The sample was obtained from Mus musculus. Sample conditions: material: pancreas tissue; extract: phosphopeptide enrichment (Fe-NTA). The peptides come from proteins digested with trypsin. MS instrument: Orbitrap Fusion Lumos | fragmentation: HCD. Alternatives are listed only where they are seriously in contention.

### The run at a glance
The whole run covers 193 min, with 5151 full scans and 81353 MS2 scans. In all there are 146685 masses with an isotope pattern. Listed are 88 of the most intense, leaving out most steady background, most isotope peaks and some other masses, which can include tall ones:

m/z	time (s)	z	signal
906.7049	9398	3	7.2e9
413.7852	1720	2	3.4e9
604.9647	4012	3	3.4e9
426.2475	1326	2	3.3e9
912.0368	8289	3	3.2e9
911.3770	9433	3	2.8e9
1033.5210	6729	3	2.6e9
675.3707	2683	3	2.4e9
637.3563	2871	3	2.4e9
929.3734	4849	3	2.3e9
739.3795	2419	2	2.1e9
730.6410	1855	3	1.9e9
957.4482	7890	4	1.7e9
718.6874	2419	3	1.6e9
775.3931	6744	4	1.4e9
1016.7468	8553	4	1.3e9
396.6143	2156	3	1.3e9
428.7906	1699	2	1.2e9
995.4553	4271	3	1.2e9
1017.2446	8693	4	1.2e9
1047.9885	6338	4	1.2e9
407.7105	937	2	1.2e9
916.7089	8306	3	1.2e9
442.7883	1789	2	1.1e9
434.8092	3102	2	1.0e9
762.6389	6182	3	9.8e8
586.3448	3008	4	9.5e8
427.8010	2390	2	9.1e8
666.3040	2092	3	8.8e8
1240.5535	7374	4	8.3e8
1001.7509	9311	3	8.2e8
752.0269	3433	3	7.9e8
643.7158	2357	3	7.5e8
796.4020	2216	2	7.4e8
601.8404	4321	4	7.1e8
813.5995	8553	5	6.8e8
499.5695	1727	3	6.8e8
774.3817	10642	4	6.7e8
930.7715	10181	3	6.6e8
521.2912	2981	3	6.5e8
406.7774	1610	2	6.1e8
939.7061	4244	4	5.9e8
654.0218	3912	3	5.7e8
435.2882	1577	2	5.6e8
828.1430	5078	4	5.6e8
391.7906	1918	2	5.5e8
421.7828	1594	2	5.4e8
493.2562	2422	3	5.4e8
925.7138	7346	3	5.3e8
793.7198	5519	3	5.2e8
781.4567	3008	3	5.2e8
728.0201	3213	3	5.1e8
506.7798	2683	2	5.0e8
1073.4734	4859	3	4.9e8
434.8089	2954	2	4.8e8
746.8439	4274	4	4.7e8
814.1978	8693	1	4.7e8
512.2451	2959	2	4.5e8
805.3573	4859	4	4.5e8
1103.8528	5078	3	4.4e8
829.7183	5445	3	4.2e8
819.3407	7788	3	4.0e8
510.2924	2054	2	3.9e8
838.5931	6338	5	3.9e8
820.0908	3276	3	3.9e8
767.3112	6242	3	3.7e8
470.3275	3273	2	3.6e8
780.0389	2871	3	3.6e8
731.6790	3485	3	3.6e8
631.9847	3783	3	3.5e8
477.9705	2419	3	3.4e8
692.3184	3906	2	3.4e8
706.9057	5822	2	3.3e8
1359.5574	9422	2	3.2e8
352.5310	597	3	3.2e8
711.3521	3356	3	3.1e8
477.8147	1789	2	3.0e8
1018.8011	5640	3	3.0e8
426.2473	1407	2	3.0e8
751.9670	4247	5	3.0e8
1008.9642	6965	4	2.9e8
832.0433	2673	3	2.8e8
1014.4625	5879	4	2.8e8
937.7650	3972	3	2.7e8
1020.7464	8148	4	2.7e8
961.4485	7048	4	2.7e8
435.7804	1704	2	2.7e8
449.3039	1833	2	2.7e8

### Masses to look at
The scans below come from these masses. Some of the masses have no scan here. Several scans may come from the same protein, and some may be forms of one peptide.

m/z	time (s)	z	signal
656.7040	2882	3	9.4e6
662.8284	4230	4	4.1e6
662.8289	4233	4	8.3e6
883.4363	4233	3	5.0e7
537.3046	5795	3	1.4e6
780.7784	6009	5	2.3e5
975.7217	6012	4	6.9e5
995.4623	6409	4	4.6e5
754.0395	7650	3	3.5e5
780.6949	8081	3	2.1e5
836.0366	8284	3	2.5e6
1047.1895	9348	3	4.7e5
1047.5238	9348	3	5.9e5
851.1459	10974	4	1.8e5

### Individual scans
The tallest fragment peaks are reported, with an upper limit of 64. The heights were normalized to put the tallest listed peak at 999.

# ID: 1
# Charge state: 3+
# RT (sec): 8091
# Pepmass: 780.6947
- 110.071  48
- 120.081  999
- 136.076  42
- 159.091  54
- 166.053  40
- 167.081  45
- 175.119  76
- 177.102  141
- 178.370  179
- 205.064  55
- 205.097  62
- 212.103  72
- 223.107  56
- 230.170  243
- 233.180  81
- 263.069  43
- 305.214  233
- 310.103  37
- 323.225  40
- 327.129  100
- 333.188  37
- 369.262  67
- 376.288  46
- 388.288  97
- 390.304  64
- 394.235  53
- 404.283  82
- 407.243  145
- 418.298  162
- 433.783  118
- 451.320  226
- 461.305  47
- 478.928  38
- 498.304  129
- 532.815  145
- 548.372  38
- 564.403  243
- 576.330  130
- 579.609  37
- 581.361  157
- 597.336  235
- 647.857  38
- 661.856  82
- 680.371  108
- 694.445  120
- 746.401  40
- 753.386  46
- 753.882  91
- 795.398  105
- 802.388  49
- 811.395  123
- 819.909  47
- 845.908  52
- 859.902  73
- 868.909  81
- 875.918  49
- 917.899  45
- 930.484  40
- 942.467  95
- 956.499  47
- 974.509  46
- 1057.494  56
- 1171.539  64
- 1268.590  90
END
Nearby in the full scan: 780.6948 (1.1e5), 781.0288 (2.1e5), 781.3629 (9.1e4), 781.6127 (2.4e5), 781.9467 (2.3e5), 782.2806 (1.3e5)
Likeliest peptide: (+304.21)-VGDTS(+79.97)LDPNDFDFTVTGR (confidence 0.60); alternatively (+304.21)-VGDT(+79.97)SLDPNDFDFTVTGR (confidence 0.35)
The peaks do not settle the modification site.
Protein: Methyl-CpG-binding protein 2 (Mecp2, Q9Z2D6)
Peak labels (first sequence): 175.119 y1; 333.188 y3; 680.371 y6; 795.398 y7; 942.467 y8; 1057.494 y9; 1171.539 y10; 1268.590 y11; 404.283 b1; 461.305 b2; 576.330 b3; 746.401 b5-H3PO4; 974.509 b7-H3PO4; 376.288 a1; 327.129 internal-DPN; 120.081 imm. F; 305.214 whole tag

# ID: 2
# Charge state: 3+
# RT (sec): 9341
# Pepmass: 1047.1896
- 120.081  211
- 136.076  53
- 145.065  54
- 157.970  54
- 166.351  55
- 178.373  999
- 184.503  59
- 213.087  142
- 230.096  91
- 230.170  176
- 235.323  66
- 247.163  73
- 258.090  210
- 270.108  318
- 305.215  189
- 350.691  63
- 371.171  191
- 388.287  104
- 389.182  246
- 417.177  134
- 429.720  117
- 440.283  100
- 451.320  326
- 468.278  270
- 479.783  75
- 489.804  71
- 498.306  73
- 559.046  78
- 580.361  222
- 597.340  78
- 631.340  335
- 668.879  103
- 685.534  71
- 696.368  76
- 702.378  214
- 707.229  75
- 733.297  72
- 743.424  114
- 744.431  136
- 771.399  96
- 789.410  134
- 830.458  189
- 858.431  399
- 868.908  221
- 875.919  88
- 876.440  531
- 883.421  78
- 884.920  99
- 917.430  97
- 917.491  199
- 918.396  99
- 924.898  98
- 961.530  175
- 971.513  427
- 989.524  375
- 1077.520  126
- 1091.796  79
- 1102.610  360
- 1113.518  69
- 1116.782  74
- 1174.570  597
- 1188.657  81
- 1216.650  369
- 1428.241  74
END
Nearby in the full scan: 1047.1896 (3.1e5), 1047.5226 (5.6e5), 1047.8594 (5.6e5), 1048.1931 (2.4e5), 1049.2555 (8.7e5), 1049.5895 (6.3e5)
Likeliest peptide: (+304.21)-YYASSILNPDGFLGYPC(+57.02)SSYEK(+304.21) (confidence 0.99)
Protein: Pancreatic lipase-related protein 2 (Pnliprp2, P17892)
Peak labels: 451.320 y1; 580.361 y2; 743.424 y3; 830.458 y4; 917.491 y5; 1077.520 y6; 1174.570 y7; 468.278 b1; 631.340 b2; 702.378 b3; 789.410 b4; 876.440 b5; 989.524 b6; 1102.610 b7; 1216.650 b8; 771.399 b4-H2O; 858.431 b5-H2O; 971.513 b6-H2O; 440.283 a1; 961.530 a6; 1188.657 a8; 213.087 internal-PD; 230.096 internal-PC(+57.02)-CO; 258.090 internal-PC(+57.02); 270.108 internal-PDG; 417.177 internal-PDGF; 120.081 imm. F; 136.076 imm. Y; 305.215 whole tag

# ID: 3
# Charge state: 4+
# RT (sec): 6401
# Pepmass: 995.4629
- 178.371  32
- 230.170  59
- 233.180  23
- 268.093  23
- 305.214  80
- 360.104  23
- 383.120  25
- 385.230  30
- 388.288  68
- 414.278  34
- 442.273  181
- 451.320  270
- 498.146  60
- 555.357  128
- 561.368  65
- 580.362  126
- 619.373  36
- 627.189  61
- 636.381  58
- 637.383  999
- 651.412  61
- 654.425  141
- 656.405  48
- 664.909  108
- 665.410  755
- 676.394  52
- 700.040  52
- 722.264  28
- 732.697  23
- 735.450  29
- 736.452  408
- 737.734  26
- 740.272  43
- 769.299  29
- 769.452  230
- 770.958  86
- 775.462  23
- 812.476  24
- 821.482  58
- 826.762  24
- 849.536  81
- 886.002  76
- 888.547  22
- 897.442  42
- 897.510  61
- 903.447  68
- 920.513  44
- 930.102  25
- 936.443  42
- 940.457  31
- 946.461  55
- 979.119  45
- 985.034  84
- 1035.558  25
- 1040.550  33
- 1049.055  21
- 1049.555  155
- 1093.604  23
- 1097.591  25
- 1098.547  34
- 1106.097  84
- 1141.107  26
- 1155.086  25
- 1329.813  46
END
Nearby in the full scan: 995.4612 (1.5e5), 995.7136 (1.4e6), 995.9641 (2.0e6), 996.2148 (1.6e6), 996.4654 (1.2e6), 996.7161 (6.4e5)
Likeliest peptide: (+304.21)-HIVNGAK(+304.21)PNTES(+79.97)EEIS(+79.97)S(+79.97)EDDELVGEK(+304.21) (confidence 0.45); alternatively (+304.21)-HIVNGAK(+304.21)PNT(+79.97)ESEEIS(+79.97)S(+79.97)EDDELVGEK(+304.21) (confidence 0.20); alternatively (+304.21)-HIVNGAK(+304.21)PNT(+79.97)ES(+79.97)EEIS(+79.97)SEDDELVGEK(+304.21) (confidence 0.10); alternatively (+304.21)-HIVNGAK(+304.21)PNT(+79.97)ES(+79.97)EEISS(+79.97)EDDELVGEK(+304.21) (confidence 0.10)
The peaks do not settle the modification site.
Protein: Protein AATF (Aatf, Q9JKX4)
Peak labels (first sequence): 451.320 y1; 580.362 y2; 637.383 y3; 736.452 y4; 849.536 y5; 1093.604 y7; 442.273 b1; 555.357 b2; 654.425 b3; 619.373 y3-H2O; 656.405 b7-NH3++; 812.476 b10-NH3++; 1049.055 b14-H3PO4++; 414.278 a1; 360.104 internal-EDD; 561.368 internal-GAK(+304.21); 305.214 whole tag

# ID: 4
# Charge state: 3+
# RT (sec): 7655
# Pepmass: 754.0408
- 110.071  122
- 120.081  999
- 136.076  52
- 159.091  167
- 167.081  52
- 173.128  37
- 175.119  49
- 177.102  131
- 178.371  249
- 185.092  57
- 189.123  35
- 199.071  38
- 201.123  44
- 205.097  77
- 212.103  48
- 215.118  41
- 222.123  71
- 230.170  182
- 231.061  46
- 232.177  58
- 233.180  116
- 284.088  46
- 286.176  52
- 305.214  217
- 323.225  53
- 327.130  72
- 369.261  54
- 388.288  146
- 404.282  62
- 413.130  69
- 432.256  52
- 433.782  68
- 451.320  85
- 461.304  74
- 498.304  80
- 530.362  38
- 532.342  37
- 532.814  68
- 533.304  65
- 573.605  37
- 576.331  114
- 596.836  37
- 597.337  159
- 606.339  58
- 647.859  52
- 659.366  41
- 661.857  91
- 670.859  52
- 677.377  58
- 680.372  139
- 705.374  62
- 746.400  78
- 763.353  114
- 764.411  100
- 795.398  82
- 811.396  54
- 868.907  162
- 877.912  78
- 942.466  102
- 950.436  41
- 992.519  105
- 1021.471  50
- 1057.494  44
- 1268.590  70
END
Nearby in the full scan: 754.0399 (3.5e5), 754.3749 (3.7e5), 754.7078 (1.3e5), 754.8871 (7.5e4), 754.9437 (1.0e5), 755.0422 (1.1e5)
Likeliest peptide: (+304.21)-VGDTSLDPNDFDFTVTGR (confidence 0.99)
Protein: Methyl-CpG-binding protein 2 (Mecp2, Q9Z2D6)
Peak labels: 175.119 y1; 432.256 y4; 533.304 y5; 680.372 y6; 795.398 y7; 942.466 y8; 1057.494 y9; 1268.590 y11; 404.282 b1; 461.304 b2; 576.331 b3; 677.377 b4; 764.411 b5; 992.519 b7; 659.366 b4-H2O; 746.400 b5-H2O; 327.130 internal-DPN; 120.081 imm. F; 305.214 whole tag

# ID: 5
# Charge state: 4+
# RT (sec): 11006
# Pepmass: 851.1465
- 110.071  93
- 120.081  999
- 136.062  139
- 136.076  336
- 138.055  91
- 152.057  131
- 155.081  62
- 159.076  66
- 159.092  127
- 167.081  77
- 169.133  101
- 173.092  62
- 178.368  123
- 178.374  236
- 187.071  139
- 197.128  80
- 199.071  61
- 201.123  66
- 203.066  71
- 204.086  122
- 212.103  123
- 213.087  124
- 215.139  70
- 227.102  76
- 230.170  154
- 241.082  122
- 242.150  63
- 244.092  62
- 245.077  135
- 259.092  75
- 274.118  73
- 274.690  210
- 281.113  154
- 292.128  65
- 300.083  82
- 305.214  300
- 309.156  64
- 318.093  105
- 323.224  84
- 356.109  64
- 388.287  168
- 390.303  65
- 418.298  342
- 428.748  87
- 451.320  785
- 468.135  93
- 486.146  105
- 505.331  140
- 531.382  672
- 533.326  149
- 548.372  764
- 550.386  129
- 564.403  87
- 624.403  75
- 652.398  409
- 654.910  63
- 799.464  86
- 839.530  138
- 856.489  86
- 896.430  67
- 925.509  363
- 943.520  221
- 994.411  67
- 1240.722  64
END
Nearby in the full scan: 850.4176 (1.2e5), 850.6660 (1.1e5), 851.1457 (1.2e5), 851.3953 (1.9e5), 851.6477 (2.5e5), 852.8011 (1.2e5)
Likeliest peptide: (+304.21)-SLFFGSILAPVHS(+79.97)PQGPNPVLAEDS(+79.97)DGEG (confidence 0.55)
Protein: Cell cycle checkpoint control protein RAD9A (Rad9a, Q9Z0F6), if the peptide is right
Peak labels: 505.331 b2; 652.398 b3; 799.464 b4; 856.489 b5; 943.520 b6; 1240.722 b9; 187.071 y2-H2O; 244.092 y3-H2O; 925.509 b6-H2O; 624.403 a3; 274.118 internal-FGS-H2O; 292.128 internal-FGS; 309.156 internal-PNP; 110.071 imm. H; 120.081 imm. F; 305.214 whole tag

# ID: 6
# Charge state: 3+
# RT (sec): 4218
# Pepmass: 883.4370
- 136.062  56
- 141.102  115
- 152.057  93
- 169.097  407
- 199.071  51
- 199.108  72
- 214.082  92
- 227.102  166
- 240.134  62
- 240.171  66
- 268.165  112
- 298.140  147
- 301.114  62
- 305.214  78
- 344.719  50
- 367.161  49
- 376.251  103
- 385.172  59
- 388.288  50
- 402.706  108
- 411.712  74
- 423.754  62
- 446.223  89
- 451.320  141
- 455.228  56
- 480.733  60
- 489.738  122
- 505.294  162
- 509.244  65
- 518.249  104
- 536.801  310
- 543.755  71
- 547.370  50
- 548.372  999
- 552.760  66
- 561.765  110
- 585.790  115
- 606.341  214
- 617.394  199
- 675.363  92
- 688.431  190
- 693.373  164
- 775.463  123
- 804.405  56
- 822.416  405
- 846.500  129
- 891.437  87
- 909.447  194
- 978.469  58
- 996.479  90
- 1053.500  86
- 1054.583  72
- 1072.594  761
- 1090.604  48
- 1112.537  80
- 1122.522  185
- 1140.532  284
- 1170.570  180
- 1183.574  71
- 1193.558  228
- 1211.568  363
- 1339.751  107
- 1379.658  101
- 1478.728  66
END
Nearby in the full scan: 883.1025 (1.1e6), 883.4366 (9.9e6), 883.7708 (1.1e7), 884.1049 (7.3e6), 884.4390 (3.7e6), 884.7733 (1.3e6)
Likeliest peptide: (+304.21)-AETSESSGSAPAVPEASAS(+79.97)PK(+304.21) (confidence 0.99)
Protein: Methyl-CpG-binding protein 2 (Mecp2, Q9Z2D6)
Peak labels: 451.320 y1; 548.372 y2; 1170.570 y8; 585.790 y8++; 978.469 y17++; 376.251 b1; 505.294 b2; 606.341 b3; 693.373 b4; 822.416 b5; 909.447 b6; 996.479 b7; 1053.500 b8; 1140.532 b9; 1211.568 b10; 1379.658 b12; 1478.728 b13; 617.394 y3-H3PO4; 688.431 y4-H3PO4; 344.719 y4-H3PO4++; 775.463 y5-H3PO4; 846.500 y6-H3PO4; 423.754 y6-H3PO4++; 1072.594 y8-H3PO4; 536.801 y8-H3PO4++; 1339.751 y11-H3PO4; 675.363 b4-H2O; 804.405 b5-H2O; 891.437 b6-H2O; 1122.522 b9-H2O; 1193.558 b10-H2O; 1112.537 a9; 1183.574 a10; 141.102 internal-AP-CO; 169.097 internal-AP; 199.108 internal-PE-CO; 227.102 internal-PE; 240.134 internal-APA; 268.165 internal-PAV; 298.140 internal-PEA; 385.172 internal-PEAS; 305.214 whole tag

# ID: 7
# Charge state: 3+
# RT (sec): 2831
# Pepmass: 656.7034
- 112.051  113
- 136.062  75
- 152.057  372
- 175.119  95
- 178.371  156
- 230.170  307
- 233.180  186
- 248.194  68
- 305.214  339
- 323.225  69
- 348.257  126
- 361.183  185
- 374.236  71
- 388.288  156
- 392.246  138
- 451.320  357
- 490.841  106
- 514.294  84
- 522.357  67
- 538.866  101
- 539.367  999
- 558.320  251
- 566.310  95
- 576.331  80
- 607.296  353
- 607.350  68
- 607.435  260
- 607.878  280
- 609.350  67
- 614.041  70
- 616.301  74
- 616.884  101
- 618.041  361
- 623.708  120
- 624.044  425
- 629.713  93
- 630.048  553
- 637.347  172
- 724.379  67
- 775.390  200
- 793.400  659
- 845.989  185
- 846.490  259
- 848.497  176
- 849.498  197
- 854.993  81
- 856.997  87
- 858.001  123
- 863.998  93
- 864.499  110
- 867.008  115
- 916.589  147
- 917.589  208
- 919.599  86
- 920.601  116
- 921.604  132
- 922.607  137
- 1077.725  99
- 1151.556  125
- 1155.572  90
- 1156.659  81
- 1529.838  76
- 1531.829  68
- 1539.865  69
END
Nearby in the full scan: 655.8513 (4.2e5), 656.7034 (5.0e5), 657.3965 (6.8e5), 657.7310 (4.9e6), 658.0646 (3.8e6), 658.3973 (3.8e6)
Likeliest peptide: (+304.21)-SSSASS(+79.97)PPK(+304.21)K(+304.21) (confidence 0.98)
Protein: Methyl-CpG-binding protein 2 (Mecp2, Q9Z2D6)
Peak labels: 451.320 y1; 490.841 y3++; 1077.725 y4; 539.367 y4++; 392.246 b1; 566.310 b3; 637.347 b4; 724.379 b5; 793.400 b6-H3PO4; 609.350 a4; 624.044 precursor-H3PO4+++; 305.214 whole tag

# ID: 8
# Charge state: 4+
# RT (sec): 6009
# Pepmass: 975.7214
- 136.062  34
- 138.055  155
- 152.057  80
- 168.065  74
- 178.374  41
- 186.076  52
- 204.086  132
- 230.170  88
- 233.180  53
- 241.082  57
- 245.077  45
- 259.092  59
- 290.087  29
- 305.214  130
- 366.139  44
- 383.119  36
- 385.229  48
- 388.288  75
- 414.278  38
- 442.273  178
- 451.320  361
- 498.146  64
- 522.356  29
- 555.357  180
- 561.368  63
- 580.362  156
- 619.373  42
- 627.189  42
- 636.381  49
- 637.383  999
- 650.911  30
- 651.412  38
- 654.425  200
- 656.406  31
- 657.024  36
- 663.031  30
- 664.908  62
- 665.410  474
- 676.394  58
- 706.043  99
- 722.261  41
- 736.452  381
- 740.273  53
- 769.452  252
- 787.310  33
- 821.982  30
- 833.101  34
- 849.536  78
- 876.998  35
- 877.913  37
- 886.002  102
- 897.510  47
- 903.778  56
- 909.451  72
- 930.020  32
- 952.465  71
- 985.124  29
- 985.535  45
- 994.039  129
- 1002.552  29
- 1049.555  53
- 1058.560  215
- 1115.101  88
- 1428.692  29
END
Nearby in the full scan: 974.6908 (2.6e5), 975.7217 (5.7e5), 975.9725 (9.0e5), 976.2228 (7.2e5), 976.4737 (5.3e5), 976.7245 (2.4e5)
Likeliest peptide: (+304.21)-HIVN(+0.98)GAK(+304.21)PNT(+79.97)ES(+79.97)EEISSEDDELVGEK(+304.21) (confidence 0.90)
Protein: Protein AATF (Aatf, Q9JKX4)
Peak labels: 451.320 y1; 580.362 y2; 637.383 y3; 736.452 y4; 849.536 y5; 442.273 b1; 555.357 b2; 654.425 b3; 769.452 b4; 385.229 b4++; 897.510 b6; 665.410 b7++; 619.373 y3-H2O; 656.406 b7-H2O++; 876.998 b11-H3PO4++; 414.278 a1; 241.082 internal-EE-H2O; 245.077 internal-ED; 259.092 internal-EE; 561.368 internal-GAK(+304.21); 676.394 internal-N(+0.98)GAK(+304.21); 305.214 whole tag

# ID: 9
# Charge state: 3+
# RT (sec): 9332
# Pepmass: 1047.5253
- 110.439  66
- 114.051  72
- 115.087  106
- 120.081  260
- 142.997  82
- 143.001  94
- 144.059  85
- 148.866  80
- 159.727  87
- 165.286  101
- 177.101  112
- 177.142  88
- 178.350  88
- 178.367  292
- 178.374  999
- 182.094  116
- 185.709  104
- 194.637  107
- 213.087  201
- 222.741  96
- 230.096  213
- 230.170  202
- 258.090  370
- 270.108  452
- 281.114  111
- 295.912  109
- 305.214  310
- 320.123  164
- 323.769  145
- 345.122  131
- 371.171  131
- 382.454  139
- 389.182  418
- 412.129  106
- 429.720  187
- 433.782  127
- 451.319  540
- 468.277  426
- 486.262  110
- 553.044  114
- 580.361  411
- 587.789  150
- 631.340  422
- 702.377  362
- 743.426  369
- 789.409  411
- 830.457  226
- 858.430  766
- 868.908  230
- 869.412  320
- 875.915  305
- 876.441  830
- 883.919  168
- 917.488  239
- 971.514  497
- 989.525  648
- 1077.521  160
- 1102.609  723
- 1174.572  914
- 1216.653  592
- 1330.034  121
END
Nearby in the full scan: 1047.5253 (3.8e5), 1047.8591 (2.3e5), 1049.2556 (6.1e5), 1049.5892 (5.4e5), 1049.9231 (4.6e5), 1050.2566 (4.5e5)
Likeliest peptide: (+304.21)-YYASSILNPDGFLGYPC(+57.02)SSYEK(+304.21) at M+1 (confidence 0.99)
Protein: Pancreatic lipase-related protein 2 (Pnliprp2, P17892)
Peak labels: 451.319 y1; 580.361 y2; 743.426 y3; 830.457 y4; 917.488 y5; 1077.521 y6; 1174.572 y7; 587.789 y7++; 468.277 b1; 631.340 b2; 702.377 b3; 789.409 b4; 876.441 b5; 989.525 b6; 1102.609 b7; 1216.653 b8; 858.430 b5-H2O; 971.514 b6-H2O; 213.087 internal-PD; 230.096 internal-PC(+57.02)-CO; 258.090 internal-PC(+57.02); 270.108 internal-PDG; 320.123 internal-DGF; 345.122 internal-PC(+57.02)S; 120.081 imm. F; 305.214 whole tag

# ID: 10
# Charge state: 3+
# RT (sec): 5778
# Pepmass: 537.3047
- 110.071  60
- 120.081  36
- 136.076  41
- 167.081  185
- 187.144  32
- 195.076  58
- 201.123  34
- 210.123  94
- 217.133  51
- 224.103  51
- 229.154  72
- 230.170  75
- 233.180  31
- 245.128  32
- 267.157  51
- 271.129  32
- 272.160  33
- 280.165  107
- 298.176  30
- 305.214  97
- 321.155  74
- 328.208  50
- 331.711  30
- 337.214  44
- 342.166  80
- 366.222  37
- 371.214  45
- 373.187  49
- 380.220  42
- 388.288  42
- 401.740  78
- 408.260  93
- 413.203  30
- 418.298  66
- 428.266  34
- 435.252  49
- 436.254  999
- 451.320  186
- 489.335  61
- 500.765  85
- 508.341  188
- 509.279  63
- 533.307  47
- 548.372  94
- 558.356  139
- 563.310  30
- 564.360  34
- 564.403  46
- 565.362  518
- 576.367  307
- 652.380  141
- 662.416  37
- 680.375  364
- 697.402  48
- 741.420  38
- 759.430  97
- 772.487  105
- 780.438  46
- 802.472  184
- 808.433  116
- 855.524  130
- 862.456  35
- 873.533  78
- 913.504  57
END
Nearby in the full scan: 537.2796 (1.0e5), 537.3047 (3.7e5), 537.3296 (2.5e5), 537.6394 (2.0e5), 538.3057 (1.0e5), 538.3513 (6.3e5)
Likeliest peptide: (+304.21)-MPFQAS(-18.01)PGGK(+304.21) (confidence 0.90)
Protein: Methyl-CpG-binding protein 2 (Mecp2, Q9Z2D6)
Peak labels: 451.320 y1; 508.341 y2; 565.362 y3; 662.416 y4; 331.711 y4++; 366.222 y5++; 802.472 y6; 401.740 y6++; 436.254 b1; 533.307 b2; 680.375 b3; 808.433 b4; 913.504 y7-NH3; 408.260 a1; 652.380 a3; 780.438 a4; 167.081 internal-S(-18.01)P; 217.133 internal-PF-CO; 224.103 internal-S(-18.01)PG; 245.128 internal-PF; 373.187 internal-PFQ; 120.081 imm. F; 305.214 whole tag

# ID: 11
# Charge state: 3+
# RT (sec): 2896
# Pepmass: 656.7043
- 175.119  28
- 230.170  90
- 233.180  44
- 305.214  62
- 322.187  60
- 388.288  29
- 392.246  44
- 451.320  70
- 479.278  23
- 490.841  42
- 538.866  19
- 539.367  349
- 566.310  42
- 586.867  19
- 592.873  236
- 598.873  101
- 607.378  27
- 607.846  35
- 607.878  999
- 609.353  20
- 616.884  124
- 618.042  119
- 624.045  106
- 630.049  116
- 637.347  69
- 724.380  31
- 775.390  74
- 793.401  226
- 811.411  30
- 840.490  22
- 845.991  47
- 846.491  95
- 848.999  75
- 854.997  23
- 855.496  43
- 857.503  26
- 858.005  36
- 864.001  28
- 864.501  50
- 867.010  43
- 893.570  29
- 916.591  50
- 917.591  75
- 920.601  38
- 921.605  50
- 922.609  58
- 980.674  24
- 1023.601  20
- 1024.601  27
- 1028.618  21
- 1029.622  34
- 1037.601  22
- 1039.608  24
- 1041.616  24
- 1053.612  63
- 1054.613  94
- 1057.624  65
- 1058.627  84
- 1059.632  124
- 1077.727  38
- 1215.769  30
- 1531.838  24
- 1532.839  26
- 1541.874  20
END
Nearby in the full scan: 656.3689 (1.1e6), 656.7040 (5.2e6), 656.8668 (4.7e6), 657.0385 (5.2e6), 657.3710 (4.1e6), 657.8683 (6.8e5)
Same precursor as scan 7. Recurring here: that scan's b1, b3, b4, b5, y1, y3++, y4 and y4++.
Likeliest peptide: (+304.21)-SSSASS(+79.97)PPK(+304.21)K(+304.21) (confidence 0.98)
Protein: Methyl-CpG-binding protein 2 (Mecp2, Q9Z2D6)
Peak labels: 451.320 y1; 980.674 y3; 490.841 y3++; 1077.727 y4; 539.367 y4++; 392.246 b1; 479.278 b2; 566.310 b3; 637.347 b4; 724.380 b5; 793.401 b6-H3PO4; 609.353 a4; 624.045 precursor-H3PO4+++; 305.214 whole tag

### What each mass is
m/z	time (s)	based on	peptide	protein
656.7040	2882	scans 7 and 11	(+304.21)-SSSASS(+79.97)PPK(+304.21)K(+304.21)	Mecp2
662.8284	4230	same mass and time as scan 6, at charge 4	(+304.21)-AETSESSGSAPAVPEASAS(+79.97)PK(+304.21)	Mecp2
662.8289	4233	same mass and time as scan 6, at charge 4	(+304.21)-AETSESSGSAPAVPEASAS(+79.97)PK(+304.21)	Mecp2
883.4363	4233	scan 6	(+304.21)-AETSESSGSAPAVPEASAS(+79.97)PK(+304.21)	Mecp2
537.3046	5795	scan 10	(+304.21)-MPFQAS(-18.01)PGGK(+304.21)	Mecp2
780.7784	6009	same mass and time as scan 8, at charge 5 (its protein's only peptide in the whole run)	(+304.21)-HIVN(+0.98)GAK(+304.21)PNT(+79.97)ES(+79.97)EEISSEDDELVGEK(+304.21)	Aatf (rests on one peptide)
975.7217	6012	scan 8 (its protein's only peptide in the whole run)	(+304.21)-HIVN(+0.98)GAK(+304.21)PNT(+79.97)ES(+79.97)EEISSEDDELVGEK(+304.21)	Aatf (rests on one peptide)
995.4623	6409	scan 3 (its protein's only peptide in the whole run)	(+304.21)-HIVNGAK(+304.21)PNTES(+79.97)EEIS(+79.97)S(+79.97)EDDELVGEK(+304.21) (site uncertain)	Aatf (rests on one peptide)
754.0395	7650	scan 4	(+304.21)-VGDTSLDPNDFDFTVTGR	Mecp2
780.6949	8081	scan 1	(+304.21)-VGDTS(+79.97)LDPNDFDFTVTGR (site uncertain)	Mecp2
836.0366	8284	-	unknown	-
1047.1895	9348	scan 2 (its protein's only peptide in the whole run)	(+304.21)-YYASSILNPDGFLGYPC(+57.02)SSYEK(+304.21)	Pnliprp2 (rests on one peptide)
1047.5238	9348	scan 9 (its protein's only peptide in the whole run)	(+304.21)-YYASSILNPDGFLGYPC(+57.02)SSYEK(+304.21) at M+1	Pnliprp2 (rests on one peptide)
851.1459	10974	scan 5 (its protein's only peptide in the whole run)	(+304.21)-SLFFGSILAPVHS(+79.97)PQGPNPVLAEDS(+79.97)DGEG (uncertain)	Rad9a, if the peptide is right (rests on one peptide)

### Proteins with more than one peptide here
- Scans 1, 4, 6, 7, 10 and 11: 4 peptides of Methyl-CpG-binding protein 2 (Mecp2, Q9Z2D6). These scans cover residues 62-82, 145-162, 224-233 and 355-364 of its 484 residues.